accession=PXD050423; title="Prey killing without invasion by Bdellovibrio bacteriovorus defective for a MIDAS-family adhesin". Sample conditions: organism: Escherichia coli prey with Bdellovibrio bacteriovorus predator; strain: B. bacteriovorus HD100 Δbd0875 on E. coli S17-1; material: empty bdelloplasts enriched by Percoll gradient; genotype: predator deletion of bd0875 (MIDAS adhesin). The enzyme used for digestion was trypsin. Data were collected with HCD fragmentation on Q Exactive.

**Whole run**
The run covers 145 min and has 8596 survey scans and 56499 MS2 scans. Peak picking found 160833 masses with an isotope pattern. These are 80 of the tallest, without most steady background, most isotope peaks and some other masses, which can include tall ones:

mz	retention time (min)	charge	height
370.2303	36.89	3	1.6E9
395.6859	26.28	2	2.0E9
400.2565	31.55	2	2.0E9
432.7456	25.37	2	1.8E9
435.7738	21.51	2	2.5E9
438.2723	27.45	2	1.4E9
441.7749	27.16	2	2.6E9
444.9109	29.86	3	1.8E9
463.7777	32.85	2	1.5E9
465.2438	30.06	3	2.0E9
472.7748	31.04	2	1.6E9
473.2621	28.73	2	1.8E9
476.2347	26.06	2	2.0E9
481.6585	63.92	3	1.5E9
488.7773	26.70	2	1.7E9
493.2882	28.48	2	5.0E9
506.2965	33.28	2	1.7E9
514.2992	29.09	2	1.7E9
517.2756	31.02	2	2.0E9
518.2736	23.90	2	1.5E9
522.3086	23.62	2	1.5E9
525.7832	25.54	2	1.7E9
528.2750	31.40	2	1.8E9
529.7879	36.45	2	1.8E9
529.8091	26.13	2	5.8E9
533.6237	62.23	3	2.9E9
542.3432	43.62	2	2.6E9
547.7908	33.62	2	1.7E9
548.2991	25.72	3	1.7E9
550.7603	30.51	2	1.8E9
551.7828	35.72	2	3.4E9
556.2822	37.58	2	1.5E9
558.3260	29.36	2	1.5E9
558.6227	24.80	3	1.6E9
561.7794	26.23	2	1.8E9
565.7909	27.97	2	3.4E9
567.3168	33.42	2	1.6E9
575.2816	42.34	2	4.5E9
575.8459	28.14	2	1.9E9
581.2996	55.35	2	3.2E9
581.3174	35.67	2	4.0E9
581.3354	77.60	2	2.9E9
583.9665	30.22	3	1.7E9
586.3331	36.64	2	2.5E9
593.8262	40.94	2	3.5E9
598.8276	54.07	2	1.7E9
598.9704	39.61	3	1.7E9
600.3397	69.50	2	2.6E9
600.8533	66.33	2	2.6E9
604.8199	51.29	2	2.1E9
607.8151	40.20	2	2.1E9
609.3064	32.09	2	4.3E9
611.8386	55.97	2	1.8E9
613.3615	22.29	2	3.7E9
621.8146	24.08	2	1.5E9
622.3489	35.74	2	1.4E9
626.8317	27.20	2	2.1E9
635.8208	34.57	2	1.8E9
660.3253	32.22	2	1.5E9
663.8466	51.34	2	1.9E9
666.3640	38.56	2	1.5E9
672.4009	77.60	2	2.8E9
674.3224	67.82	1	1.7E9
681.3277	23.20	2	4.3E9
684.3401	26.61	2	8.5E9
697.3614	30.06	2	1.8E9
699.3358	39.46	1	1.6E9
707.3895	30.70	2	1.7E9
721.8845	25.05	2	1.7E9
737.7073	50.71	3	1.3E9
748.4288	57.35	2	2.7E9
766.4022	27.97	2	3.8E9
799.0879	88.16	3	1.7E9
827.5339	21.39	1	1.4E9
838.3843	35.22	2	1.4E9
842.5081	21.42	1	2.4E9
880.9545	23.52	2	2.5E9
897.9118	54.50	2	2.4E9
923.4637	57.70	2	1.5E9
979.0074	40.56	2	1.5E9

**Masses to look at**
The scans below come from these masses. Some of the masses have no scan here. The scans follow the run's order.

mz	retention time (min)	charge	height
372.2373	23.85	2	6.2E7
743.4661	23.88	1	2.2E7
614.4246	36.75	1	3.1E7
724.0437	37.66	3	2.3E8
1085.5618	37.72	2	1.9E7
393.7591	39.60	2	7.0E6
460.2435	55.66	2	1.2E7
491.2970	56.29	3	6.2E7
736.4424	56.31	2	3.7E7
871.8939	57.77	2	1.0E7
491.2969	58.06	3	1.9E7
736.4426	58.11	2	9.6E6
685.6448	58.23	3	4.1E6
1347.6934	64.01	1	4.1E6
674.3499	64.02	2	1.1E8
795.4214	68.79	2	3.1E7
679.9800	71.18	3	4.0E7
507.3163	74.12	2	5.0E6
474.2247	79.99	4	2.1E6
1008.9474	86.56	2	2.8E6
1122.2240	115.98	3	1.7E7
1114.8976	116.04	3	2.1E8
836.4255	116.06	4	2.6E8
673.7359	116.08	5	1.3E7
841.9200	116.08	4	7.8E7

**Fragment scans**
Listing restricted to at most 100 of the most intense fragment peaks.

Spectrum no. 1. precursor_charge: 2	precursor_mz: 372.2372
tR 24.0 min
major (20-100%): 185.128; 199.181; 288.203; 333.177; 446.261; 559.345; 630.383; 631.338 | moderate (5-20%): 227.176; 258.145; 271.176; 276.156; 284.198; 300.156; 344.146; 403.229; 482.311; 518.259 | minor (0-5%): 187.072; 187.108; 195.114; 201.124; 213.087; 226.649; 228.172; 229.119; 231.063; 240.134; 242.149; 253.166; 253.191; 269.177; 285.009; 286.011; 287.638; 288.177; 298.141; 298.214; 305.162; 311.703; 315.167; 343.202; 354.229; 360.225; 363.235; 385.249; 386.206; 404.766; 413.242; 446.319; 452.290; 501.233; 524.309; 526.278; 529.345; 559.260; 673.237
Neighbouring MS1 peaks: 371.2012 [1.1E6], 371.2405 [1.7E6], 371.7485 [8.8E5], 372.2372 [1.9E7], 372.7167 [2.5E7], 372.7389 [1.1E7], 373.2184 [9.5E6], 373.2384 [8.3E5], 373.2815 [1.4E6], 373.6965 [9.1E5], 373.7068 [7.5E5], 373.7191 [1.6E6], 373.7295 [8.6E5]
Fragment annotation: 276.156 y2 +EK | 333.177 y3 +G | 446.261 y4 +I | 559.345 y5 +L | 630.383 y6 +A | 185.128 b2 +LA | 298.214 b3 +L | 258.145 y2-H2O | 315.167 y3-H2O | 363.235 prec-H2O^2 | 187.072 GE internal | 199.181 LI-CO internal | 227.176 LI internal | 284.198 LIG internal | 300.156 IGE internal | 413.242 LIGE internal
Proposed peptide: LALIGEK
Confidence in the match: very high

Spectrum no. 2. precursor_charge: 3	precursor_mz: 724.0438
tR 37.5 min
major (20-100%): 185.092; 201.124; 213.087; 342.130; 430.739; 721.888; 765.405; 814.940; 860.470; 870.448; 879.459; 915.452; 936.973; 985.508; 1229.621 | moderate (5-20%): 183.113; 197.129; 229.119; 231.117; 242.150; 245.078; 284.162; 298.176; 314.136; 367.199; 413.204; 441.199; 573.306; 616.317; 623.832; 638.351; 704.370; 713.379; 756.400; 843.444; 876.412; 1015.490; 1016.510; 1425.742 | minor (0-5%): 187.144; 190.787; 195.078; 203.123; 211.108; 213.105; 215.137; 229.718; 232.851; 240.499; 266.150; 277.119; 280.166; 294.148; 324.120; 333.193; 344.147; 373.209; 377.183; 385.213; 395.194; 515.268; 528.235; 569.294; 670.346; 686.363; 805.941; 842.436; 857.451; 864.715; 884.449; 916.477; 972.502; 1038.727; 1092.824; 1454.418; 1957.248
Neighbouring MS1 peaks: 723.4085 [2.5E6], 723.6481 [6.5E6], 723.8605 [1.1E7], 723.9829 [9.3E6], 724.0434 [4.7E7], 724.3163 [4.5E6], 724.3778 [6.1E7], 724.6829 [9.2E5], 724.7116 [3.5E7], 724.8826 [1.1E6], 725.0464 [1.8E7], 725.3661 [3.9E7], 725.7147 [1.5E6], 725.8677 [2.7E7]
Fragment annotation: 860.470 y7 | 430.739 y7^2 | 573.306 y10^2 +LGD | 623.832 y11^2 +T | 721.888 y13^2 +PV | 765.405 y14^2 +S | 814.940 y15^2 +V | 879.459 y16^2 +E | 936.973 y17^2 +D | 985.508 y18^2 +P | 201.124 b2 +VT | 298.176 b3 +P | 413.204 b4 +D | 515.268 y4-NH3 | 616.317 y5-NH3 | 843.444 y7-NH3 | 1015.490 y9-NH3 | 1229.621 y11-NH3 | 1425.742 y13-NH3 | 713.379 y13-NH3^2 | 756.400 y14-H2O^2 | 805.941 y15-H2O^2 | 870.448 y16-H2O^2 | 183.113 b2-H2O | 280.166 b3-H2O | 395.194 b4-H2O | 185.092 SP internal | 187.144 TL-CO internal | 197.129 PV internal | 211.108 EV-H2O internal | 213.087 PD internal | 215.137 TL internal | 229.119 EV internal | 245.078 DE internal | 266.150 VSP-H2O internal | 284.162 VSP internal | 314.136 TPD internal | 324.120 PDE-H2O internal | 342.130 PDE internal | 344.147 DEV internal | 441.199 PDEV internal
Proposed peptide: VTPDEVSPVTLGDNLTSNRR
Confidence in the match: high

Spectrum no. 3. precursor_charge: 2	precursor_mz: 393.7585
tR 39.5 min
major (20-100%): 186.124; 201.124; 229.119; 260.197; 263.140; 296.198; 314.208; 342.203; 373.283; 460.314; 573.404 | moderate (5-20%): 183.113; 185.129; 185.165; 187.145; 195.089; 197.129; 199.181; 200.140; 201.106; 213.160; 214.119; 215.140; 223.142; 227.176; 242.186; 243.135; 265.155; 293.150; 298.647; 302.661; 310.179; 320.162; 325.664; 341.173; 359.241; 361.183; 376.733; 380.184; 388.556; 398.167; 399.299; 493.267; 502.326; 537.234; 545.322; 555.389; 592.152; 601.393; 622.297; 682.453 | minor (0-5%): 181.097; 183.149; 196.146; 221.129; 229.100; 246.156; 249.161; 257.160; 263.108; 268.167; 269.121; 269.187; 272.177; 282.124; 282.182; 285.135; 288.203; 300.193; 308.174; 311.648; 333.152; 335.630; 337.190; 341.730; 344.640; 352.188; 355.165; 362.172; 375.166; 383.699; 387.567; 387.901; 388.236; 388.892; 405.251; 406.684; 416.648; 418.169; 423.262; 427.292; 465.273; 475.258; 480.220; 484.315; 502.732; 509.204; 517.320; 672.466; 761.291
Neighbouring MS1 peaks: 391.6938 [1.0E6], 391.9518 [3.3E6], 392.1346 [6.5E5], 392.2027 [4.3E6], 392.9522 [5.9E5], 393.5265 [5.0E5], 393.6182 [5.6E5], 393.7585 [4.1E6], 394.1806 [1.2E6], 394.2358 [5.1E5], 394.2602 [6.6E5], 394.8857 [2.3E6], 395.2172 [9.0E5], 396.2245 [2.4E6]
Fragment annotation: 260.197 y2 +IK | 373.283 y3 +L | 460.314 y4 +S | 672.466 y6 +VL | 214.119 b2 +NV | 242.186 y2-H2O | 555.389 y5-H2O | 310.179 b3-NH3 | 186.124 a2 | 282.182 VLS-H2O internal | 296.198 LSL-H2O internal | 300.193 VLS internal | 314.208 LSL internal | 427.292 LSLI internal
Proposed peptide: NVLSLIK
Confidence in the match: high

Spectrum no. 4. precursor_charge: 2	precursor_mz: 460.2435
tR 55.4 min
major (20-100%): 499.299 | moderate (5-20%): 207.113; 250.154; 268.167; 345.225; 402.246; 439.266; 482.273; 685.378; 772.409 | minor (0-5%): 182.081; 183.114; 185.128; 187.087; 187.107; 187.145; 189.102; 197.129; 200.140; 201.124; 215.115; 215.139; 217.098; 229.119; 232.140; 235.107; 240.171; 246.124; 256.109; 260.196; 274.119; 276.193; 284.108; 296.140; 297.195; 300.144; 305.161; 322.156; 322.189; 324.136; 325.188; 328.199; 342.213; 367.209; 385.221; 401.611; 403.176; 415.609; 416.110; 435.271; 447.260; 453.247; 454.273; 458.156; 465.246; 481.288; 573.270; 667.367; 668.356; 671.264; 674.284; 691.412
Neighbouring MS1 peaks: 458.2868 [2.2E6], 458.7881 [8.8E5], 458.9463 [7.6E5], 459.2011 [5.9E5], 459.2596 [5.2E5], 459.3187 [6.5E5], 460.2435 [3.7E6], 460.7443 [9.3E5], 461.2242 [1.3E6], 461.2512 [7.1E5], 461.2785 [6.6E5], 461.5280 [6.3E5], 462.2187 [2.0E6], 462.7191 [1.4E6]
Fragment annotation: 232.140 y2 +GR | 345.225 y3 +L | 402.246 y4 +G | 499.299 y5 +P | 250.154 y5^2 | 685.378 y6 +W | 772.409 y7 +S | 235.107 b2 +FS | 215.115 y2-NH3 | 328.199 y3-NH3 | 385.221 y4-NH3 | 482.273 y5-NH3 | 668.356 y6-NH3 | 217.098 b2-H2O | 403.176 b3-H2O | 207.113 a2 | 246.124 SW-CO internal | 256.109 SW-H2O internal | 268.167 PGL internal | 274.119 SW internal | 325.188 PGLG internal
Proposed peptide: FSWPGLGR
Confidence in the match: very high

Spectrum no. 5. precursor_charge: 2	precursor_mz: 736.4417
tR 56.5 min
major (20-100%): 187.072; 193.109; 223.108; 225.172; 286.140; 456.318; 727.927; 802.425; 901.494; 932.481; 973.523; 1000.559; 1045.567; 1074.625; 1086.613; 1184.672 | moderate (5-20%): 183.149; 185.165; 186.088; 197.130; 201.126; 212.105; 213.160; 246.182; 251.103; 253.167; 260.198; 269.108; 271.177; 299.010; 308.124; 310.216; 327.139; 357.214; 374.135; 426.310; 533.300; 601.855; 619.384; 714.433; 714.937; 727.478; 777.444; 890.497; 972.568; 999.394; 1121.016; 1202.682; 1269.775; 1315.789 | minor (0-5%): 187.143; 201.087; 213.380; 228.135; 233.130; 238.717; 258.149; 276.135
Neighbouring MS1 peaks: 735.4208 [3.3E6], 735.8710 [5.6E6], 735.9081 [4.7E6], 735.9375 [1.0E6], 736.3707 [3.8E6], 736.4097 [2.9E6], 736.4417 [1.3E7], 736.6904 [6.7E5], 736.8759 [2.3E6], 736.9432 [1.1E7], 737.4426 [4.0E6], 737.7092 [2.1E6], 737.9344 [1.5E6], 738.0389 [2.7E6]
Fragment annotation: 727.478 y7 | 1074.625 y10 +AFE | 1202.682 y11 +Q | 601.855 y11^2 | 1315.789 y12 +L | 802.425 b7 | 901.494 b8 +V | 1000.559 b9 +V | 1184.672 b11 +IA | 271.177 y2-NH3 | 253.167 b2-NH3 | 972.568 a9 | 727.927 prec-NH3^2 | 286.140 EGV internal
Proposed peptide: RLQAFEGVVIAIR
Confidence in the match: very high

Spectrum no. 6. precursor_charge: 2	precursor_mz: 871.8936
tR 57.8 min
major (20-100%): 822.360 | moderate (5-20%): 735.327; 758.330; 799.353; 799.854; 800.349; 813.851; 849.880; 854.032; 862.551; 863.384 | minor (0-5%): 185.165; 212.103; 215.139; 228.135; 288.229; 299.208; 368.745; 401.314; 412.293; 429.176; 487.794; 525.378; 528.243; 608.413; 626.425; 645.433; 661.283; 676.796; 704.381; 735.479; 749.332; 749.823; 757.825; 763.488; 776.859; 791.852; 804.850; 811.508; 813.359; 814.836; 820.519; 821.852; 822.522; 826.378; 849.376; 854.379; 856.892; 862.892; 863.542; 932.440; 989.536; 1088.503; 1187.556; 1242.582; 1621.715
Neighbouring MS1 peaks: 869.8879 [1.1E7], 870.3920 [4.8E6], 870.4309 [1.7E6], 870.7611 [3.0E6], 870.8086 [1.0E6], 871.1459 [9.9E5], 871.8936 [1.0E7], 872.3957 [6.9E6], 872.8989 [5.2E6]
Fragment annotation: no ion series assigned
Proposed peptide: no confident match

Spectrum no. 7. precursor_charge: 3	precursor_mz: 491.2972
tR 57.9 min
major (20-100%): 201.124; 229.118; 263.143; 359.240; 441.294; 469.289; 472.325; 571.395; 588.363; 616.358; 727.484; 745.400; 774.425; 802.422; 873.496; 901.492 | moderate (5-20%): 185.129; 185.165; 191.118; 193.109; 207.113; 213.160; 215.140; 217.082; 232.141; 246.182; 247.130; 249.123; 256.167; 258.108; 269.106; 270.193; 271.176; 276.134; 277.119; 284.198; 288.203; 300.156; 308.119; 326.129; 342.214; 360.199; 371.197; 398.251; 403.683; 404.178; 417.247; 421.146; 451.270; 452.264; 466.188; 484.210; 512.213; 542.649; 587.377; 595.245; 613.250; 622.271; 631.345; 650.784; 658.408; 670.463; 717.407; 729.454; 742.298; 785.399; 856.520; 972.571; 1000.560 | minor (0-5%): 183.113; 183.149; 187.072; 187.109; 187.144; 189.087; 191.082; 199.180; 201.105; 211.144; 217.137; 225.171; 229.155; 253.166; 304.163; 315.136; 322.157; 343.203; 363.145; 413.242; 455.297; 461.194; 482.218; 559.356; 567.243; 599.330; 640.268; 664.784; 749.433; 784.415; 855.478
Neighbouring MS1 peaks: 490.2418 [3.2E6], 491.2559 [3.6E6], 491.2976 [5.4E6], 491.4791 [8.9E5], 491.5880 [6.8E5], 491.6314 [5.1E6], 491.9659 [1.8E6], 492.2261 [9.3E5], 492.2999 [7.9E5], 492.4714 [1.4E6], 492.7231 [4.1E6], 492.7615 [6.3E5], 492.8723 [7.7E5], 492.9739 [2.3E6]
Same neutral mass as scan 5, at another charge. Recurring here: scan 5's b7, b8, b9 and y7.
Fragment annotation: 288.203 y2 +IR | 359.240 y3 +A | 472.325 y4 +I | 571.395 y5 +V | 670.463 y6 +V | 727.484 y7 +G | 856.520 y8 +E | 270.193 b2 +RL | 398.251 b3 +Q | 469.289 b4 +A | 616.358 b5 +F | 745.400 b6 +E | 802.422 b7 +G | 901.492 b8 +V | 1000.560 b9 +V | 271.176 y2-NH3 | 342.214 y3-NH3 | 455.297 y4-NH3 | 253.166 b2-NH3 | 191.118 b3-NH3^2 | 452.264 b4-NH3 | 599.330 b5-NH3 | 784.415 b7-H2O | 785.399 b7-NH3 | 441.294 a4 | 588.363 a5 | 717.407 a6 | 774.425 a7 | 873.496 a8 | 972.571 a9 | 185.129 IA internal | 185.165 VI-CO internal | 187.072 EG internal | 213.160 VI internal | 249.123 FE-CO internal | 256.167 GVV internal | 277.119 FE internal | 284.198 VIA internal
Proposed peptide: RLQAFEGVVIAIR
Confidence in the match: very high

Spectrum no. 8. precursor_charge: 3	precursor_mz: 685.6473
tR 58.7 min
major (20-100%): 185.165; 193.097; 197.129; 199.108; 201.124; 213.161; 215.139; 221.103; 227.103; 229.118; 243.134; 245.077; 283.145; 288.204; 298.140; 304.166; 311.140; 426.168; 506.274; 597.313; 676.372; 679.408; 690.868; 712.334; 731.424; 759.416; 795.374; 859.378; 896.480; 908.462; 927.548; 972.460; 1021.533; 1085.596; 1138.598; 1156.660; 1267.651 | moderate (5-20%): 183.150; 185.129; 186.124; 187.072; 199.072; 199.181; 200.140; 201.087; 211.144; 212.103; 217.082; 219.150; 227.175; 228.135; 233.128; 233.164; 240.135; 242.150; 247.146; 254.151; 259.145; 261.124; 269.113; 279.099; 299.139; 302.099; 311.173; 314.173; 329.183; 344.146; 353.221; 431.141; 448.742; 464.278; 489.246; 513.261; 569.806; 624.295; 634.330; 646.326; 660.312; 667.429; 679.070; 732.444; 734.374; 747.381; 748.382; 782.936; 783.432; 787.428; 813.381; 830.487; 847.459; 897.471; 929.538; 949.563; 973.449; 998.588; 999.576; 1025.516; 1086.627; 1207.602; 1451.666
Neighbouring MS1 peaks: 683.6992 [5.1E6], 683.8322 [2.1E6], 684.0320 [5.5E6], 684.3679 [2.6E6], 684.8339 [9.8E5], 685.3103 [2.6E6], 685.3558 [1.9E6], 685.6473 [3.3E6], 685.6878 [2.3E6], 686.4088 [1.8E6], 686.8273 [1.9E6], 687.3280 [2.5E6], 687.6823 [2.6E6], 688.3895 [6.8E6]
Fragment annotation: 288.204 y2 +LR | 597.313 y5 +GHD | 712.334 y6 +D | 859.378 y7 +M[Oxidation] | 972.460 y8 +L | 311.140 b2 +FY | 426.168 b3 +D | 795.374 y7-CH4SO | 908.462 y8-CH4SO | 283.145 a2
Proposed peptide: FYDIDEGEILM[Oxidation]DGHDLR at M+1
Confidence in the match: high

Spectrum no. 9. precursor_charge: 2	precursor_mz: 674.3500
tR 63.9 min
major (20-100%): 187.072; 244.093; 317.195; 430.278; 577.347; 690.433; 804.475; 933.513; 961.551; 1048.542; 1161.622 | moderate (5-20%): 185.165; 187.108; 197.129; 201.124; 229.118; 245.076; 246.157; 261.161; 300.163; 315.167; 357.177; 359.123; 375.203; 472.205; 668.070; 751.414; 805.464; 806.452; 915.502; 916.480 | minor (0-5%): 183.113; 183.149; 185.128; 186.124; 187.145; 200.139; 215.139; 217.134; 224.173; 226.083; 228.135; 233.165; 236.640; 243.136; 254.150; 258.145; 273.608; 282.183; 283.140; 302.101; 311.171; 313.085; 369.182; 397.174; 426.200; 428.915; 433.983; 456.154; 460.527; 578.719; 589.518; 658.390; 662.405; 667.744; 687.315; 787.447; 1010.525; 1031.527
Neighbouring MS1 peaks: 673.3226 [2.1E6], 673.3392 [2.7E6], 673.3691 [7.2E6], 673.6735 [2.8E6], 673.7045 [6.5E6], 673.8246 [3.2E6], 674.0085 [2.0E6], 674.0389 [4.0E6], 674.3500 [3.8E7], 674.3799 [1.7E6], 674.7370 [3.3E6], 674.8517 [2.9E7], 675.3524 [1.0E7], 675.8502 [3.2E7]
Fragment annotation: 246.157 y2 +AR | 317.195 y3 +A | 430.278 y4 +L | 577.347 y5 +F | 690.433 y6 +L | 804.475 y7 +N | 933.513 y8 +E | 1048.542 y9 +D | 1161.622 y10 +L | 187.072 b2 +GE | 300.163 y3-NH3 | 787.447 y7-NH3 | 915.502 y8-H2O | 916.480 y8-NH3 | 1031.527 y9-NH3 | 397.174 b4-H2O | 185.128 LA internal | 200.139 NL-CO internal | 201.124 LD-CO internal | 215.139 EL-CO internal | 226.083 EN-H2O internal | 228.135 NL internal | 229.118 LD internal | 233.165 LF-CO internal | 243.136 EL internal | 244.093 EN internal | 245.076 DE internal | 261.161 LF internal | 357.177 ENL internal | 359.123 DEN internal | 375.203 NLF internal | 472.205 LDEN internal
Proposed peptide: GELDENLFLAAR
Confidence in the match: very high

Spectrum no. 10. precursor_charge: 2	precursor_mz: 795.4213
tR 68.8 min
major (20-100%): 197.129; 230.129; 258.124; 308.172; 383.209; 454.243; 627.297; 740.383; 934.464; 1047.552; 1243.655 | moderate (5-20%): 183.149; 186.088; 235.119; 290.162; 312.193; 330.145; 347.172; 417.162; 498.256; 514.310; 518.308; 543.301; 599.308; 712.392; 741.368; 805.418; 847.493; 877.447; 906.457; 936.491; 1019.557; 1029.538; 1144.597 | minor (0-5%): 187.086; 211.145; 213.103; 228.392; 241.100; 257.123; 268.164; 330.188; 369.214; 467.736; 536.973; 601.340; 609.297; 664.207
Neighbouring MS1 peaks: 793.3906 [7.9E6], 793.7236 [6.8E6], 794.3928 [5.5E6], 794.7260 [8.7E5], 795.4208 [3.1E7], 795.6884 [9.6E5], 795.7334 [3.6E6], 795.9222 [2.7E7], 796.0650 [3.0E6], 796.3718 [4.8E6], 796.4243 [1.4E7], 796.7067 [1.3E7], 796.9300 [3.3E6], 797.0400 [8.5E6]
Fragment annotation: 347.172 y3 +WAA | 543.301 y5 +PV | 308.172 b3 +AVH | 518.308 b5 +PL | 805.418 b8 +TGE | 934.464 b9 +E | 467.736 b9^2 | 1047.552 b10 +I | 1144.597 b11 +P | 1243.655 b12 +V | 290.162 b3-H2O | 601.340 b6-H2O | 1029.538 b10-H2O | 1019.557 a10 | 183.149 PL-CO internal | 197.129 PV internal | 211.145 PL internal | 230.129 WA-CO internal | 235.119 HP internal | 258.124 WA internal | 312.193 PLT internal | 369.214 PLTG internal | 383.209 PVW internal | 417.162 TGEE internal | 454.243 PVWA internal | 498.256 PLTGE internal | 627.297 PLTGEE internal
Proposed peptide: AVHPLTGEEIPVWAA
Confidence in the match: very high

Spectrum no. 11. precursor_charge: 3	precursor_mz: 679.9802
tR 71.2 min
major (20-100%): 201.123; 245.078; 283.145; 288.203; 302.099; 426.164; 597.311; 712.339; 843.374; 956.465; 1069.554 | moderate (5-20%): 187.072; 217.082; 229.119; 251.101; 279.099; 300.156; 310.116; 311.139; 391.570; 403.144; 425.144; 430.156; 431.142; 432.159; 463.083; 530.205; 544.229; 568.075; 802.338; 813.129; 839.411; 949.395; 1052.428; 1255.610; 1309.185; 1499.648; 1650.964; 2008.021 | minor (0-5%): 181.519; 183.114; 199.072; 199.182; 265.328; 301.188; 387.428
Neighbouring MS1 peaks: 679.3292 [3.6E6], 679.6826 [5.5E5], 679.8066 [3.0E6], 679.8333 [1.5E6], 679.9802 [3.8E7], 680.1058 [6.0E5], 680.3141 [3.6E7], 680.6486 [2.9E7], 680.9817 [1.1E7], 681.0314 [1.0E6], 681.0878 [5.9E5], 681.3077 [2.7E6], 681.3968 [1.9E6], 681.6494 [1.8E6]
Fragment annotation: 288.203 y2 +LR | 597.311 y5 +GHD | 712.339 y6 +D | 843.374 y7 +M | 956.465 y8 +L | 1069.554 y9 +I | 1255.610 y11 +GE | 311.139 b2 +FY | 426.164 b3 +D | 283.145 a2 | 187.072 EG internal | 201.123 DI-CO internal | 217.082 DE-CO internal | 229.119 DI internal | 245.078 DE internal | 251.101 YD-CO internal | 279.099 YD internal | 300.156 GEI internal | 302.099 DEG internal | 310.116 DGH internal | 425.144 DGHD internal | 431.142 DEGE internal
Proposed peptide: FYDIDEGEILMDGHDLR
Confidence in the match: very high

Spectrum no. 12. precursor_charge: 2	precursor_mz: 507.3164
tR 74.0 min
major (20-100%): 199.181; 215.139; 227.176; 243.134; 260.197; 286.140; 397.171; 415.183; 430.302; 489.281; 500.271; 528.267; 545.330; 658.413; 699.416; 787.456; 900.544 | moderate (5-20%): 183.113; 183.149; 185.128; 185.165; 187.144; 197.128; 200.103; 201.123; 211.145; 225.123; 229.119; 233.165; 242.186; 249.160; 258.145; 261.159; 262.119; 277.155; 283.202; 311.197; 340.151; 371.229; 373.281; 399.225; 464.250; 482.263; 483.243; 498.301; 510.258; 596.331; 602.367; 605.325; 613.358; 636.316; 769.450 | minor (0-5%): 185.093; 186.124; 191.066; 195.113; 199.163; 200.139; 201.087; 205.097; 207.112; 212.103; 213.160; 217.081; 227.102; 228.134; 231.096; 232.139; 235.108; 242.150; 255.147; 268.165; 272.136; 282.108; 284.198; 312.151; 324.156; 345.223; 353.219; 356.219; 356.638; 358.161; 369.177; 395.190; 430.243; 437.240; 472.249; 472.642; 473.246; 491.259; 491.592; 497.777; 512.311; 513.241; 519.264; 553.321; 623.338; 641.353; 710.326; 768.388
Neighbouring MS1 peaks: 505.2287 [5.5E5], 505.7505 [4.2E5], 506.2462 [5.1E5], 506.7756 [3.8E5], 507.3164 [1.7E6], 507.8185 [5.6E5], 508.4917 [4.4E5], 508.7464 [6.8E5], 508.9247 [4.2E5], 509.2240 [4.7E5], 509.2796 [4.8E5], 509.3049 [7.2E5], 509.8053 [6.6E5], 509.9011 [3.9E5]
Fragment annotation: 260.197 y2 +LK | 373.281 y3 +L | 430.302 y4 +G | 545.330 y5 +D | 658.413 y6 +L | 787.456 y7 +E | 900.544 y8 +L | 227.176 b2 +IL | 356.219 b3 +E | 641.353 b6 +LDG | 242.186 y2-H2O | 769.450 y7-H2O | 623.338 b6-H2O | 199.181 a2 | 613.358 a6 | 284.198 GLL internal | 286.140 LDG internal | 340.151 ELD-H2O internal | 358.161 ELD internal | 399.225 LDGL internal | 415.183 ELDG internal
Proposed peptide: ILELDGLLK
Confidence in the match: very high

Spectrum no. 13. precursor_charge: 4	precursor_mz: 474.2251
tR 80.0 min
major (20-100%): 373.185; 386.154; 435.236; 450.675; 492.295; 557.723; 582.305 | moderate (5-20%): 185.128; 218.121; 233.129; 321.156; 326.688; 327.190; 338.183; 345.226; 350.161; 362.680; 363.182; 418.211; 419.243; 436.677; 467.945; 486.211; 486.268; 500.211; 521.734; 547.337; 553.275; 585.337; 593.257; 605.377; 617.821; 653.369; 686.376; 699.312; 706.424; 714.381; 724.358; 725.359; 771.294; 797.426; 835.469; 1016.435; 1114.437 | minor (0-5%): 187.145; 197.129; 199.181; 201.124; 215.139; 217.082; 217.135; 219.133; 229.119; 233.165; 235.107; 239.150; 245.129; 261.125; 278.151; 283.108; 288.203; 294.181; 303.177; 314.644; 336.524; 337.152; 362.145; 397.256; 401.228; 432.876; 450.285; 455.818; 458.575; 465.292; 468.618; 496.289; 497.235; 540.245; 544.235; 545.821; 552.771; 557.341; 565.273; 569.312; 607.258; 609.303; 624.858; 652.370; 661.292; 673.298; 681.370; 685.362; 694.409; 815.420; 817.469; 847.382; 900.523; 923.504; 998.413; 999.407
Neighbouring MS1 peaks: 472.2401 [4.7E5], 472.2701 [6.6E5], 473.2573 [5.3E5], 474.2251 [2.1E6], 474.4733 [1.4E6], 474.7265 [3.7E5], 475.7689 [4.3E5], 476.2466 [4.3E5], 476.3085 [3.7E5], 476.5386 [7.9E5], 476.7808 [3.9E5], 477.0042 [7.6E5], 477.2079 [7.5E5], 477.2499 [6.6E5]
Fragment annotation: 338.183 y2 +YR | 435.236 y3 +P | 218.121 y3^2 | 582.305 y4 +F | 681.370 y5 +V | 771.294 b8 | 999.407 b10 +EV | 1114.437 b11 +D | 321.156 y2-NH3 | 418.211 y3-NH3 | 565.273 y4-NH3
Proposed peptide: AAIAYGADEVDVVFPYR and a potassium ion in place of a proton (+37.956 Da), position not fixed by the fragments
Confidence in the match: low

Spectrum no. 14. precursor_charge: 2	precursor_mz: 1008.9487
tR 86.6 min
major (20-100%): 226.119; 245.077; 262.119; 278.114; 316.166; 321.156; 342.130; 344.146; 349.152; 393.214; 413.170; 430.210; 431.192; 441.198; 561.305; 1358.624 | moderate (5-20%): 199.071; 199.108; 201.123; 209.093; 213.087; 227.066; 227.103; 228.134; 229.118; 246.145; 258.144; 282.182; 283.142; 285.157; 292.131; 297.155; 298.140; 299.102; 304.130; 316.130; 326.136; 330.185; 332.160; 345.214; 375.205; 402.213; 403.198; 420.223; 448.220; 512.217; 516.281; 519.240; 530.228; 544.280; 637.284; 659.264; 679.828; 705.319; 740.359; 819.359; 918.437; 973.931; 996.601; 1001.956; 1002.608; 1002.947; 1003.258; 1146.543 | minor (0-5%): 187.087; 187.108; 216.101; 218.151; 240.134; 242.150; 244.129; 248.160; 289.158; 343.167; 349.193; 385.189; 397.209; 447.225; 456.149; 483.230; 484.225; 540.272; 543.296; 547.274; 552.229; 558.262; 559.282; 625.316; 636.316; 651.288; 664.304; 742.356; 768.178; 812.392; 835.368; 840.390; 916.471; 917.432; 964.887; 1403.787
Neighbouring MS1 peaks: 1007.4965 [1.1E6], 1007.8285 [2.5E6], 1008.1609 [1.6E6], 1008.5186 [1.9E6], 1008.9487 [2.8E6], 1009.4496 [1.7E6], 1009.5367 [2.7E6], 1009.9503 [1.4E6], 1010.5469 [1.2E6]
Fragment annotation: 218.151 y2 +KA | 519.240 y5 +GDE | 705.319 y6 +W | 819.359 y7 +N | 918.437 y8 +V | 1146.543 y10 +LD | 1358.624 y12 +PD | 679.828 y12^2 | 245.077 b2 +ED | 344.146 b3 +V | 530.228 b4 +W | 659.264 b5 +E | 201.123 y2-NH3 | 227.066 b2-H2O | 326.136 b3-H2O | 512.217 b4-H2O
Proposed peptide: EDVWEPDLDVNWGDEKA
Confidence in the match: very high

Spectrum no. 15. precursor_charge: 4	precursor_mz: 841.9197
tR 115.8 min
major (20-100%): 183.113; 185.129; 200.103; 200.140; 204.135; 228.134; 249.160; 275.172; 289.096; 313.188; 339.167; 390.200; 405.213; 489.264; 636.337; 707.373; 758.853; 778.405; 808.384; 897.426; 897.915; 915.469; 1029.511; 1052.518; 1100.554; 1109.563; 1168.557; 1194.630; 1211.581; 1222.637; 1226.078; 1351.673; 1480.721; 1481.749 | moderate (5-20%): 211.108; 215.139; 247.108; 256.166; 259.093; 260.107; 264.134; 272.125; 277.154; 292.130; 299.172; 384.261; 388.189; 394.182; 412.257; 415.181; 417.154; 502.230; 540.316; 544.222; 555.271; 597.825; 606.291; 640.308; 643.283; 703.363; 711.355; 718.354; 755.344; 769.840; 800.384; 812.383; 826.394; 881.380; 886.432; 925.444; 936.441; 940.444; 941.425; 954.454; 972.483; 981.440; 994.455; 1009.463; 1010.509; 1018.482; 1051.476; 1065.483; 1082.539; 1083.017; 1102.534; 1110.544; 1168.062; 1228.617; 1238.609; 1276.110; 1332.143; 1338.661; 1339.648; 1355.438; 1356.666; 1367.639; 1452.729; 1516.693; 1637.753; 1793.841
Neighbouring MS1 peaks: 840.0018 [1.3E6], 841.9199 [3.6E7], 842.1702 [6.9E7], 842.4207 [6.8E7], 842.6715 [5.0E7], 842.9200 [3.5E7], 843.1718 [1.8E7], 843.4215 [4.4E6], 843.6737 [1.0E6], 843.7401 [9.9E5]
Fragment annotation: 204.135 y2 +GK | 275.172 y3 +A | 390.200 y4 +D | 489.264 y5 +V | 636.337 y6 +F | 707.373 y7 +A | 778.405 y8 +A | 915.469 y9 +H | 972.483 y10 +G | 1029.511 y11 +G | 1100.554 y12 +A | 1228.617 y13 +Q | 1356.666 y14 +Q | 1516.693 y15 +C[Carbamidomethyl] | 758.853 y15^2 | 808.384 y16^2 +V | 886.432 y18^2 +GV | 185.129 b2 +IA | 313.188 b3 +Q | 412.257 b4 +V | 540.316 b5 +Q | 1109.563 b10 | 1222.637 b11 +L | 1351.673 b12 +E | 1480.721 b13 +E | 1082.539 y12-H2O | 1211.581 y13-NH3 | 606.291 y13-NH3^2 | 1338.661 y14-H2O | 1339.648 y14-NH3 | 384.261 a4 | 1452.729 a13 | 200.103 AQ internal | 200.140 QV-CO internal | 228.134 QV internal | 249.160 YL-CO internal | 256.166 GVV internal | 259.093 EE internal | 260.107 VC[Carbamidomethyl] internal | 264.134 QY-CO internal | 277.154 YL internal | 289.096 C[Carbamidomethyl]Q internal | 292.130 QY internal | 299.172 AQV internal | 405.213 QYL internal | 417.154 C[Carbamidomethyl]QQ internal
Proposed peptide: IAQVQYLVDGLEEIGVVC[Carbamidomethyl]QQAGGHAAFVDAGK plus a sodium ion in place of a proton (+21.982 Da), site not determined
Confidence in the match: high

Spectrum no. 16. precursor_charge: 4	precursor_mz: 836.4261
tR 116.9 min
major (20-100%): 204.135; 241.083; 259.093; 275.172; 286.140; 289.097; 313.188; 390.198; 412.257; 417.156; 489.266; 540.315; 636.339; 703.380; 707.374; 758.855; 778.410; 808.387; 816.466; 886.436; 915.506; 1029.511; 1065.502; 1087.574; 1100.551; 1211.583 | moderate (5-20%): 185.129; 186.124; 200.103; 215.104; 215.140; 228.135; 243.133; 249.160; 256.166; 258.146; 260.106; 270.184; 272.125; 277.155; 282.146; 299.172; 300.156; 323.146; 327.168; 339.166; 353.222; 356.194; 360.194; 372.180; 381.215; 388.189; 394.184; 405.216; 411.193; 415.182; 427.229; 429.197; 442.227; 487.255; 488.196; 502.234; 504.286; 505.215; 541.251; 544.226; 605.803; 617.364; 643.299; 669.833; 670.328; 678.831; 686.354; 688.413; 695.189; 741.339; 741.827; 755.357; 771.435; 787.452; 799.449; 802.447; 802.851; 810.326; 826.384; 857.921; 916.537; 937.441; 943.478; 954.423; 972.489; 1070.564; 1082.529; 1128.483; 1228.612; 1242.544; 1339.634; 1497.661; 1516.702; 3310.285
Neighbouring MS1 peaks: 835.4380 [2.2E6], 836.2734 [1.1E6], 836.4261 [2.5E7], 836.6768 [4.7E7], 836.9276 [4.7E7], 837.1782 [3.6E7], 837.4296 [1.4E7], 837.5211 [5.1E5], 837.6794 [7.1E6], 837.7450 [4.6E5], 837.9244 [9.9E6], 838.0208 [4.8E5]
Against scan 15, this peptide measures about 21.97 Da lighter. The peaks in common include scan 15's y10, y11, y12, y13, y15, y15^2, y16^2 and y18^2. Moved by the same mass: that scan's b10 to 1087.574.
Fragment annotation: 204.135 y2 +GK | 275.172 y3 +A | 390.198 y4 +D | 489.266 y5 +V | 636.339 y6 +F | 707.374 y7 +A | 778.410 y8 +A | 972.489 y10 +GH | 1029.511 y11 +G | 1100.551 y12 +A | 1228.612 y13 +Q | 678.831 y14^2 +Q | 1516.702 y15 +C[Carbamidomethyl] | 758.855 y15^2 | 808.387 y16^2 +V | 857.921 y17^2 +V | 886.436 y18^2 +G | 185.129 b2 +IA | 313.188 b3 +Q | 412.257 b4 +V | 540.315 b5 +Q | 703.380 b6 +Y | 816.466 b7 +L | 1087.574 b10 +VDG | 186.124 y2-H2O | 258.146 y3-NH3 | 1082.529 y12-H2O | 1211.583 y13-NH3 | 605.803 y13-H2O^2 | 1339.634 y14-NH3 | 669.833 y14-H2O^2 | 670.328 y14-NH3^2 | 686.354 b6-NH3 | 1070.564 b10-NH3 | 200.103 AQ internal | 215.104 VD internal | 215.140 LE-CO internal | 228.135 QV internal | 241.083 EE-H2O internal | 243.133 LE internal | 249.160 YL-CO internal | 256.166 GVV internal | 259.093 EE internal | 260.106 VC[Carbamidomethyl] internal | 270.184 IGV internal | 272.125 VDG internal | 277.155 YL internal | 282.146 GLE-H2O internal | 286.140 DGL internal | 289.097 C[Carbamidomethyl]Q internal | 299.172 AQV internal | 300.156 GLE internal | 323.146 AGGH internal | 356.194 QVQ internal | 372.180 LEE internal | 405.216 QYL internal | 415.182 DGLE internal | 417.156 C[Carbamidomethyl]QQ internal | 427.229 AQVQ internal | 429.197 GLEE internal | 488.196 C[Carbamidomethyl]QQA internal | 504.286 VQYL internal
Proposed peptide: IAQVQYLVDGLEEIGVVC[Carbamidomethyl]QQAGGHAAFVDAGK
Confidence in the match: very high

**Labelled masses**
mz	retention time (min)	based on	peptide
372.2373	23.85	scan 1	LALIGEK
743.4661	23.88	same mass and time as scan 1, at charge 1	LALIGEK
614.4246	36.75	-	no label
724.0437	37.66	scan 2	VTPDEVSPVTLGDNLTSNRR
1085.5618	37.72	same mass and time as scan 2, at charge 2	VTPDEVSPVTLGDNLTSNRR
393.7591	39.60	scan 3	NVLSLIK
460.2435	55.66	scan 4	FSWPGLGR
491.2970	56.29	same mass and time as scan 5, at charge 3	RLQAFEGVVIAIR
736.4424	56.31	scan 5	RLQAFEGVVIAIR
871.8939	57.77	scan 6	no label
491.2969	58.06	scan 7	RLQAFEGVVIAIR
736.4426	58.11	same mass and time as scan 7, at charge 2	RLQAFEGVVIAIR
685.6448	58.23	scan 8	FYDIDEGEILM[Oxidation]DGHDLR at M+1
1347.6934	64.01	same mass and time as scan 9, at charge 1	GELDENLFLAAR
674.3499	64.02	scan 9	GELDENLFLAAR
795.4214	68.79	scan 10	AVHPLTGEEIPVWAA
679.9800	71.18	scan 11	FYDIDEGEILMDGHDLR
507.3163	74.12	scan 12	ILELDGLLK
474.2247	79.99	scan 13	AAIAYGADEVDVVFPYR with a potassium ion in place of a proton (+37.956 Da) (unlocalised) (only a guess)
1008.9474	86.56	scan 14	EDVWEPDLDVNWGDEKA
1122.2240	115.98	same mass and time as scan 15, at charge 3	IAQVQYLVDGLEEIGVVC[Carbamidomethyl]QQAGGHAAFVDAGK and a sodium ion in place of a proton (+21.982 Da), position not fixed by the fragments
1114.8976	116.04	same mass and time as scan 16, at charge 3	IAQVQYLVDGLEEIGVVC[Carbamidomethyl]QQAGGHAAFVDAGK
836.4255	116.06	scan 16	IAQVQYLVDGLEEIGVVC[Carbamidomethyl]QQAGGHAAFVDAGK
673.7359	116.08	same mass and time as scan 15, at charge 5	IAQVQYLVDGLEEIGVVC[Carbamidomethyl]QQAGGHAAFVDAGK, carrying a sodium ion in place of a proton (+21.982 Da) at an undetermined site
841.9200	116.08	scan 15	IAQVQYLVDGLEEIGVVC[Carbamidomethyl]QQAGGHAAFVDAGK and a sodium ion in place of a proton (+21.982 Da), position not fixed by the fragments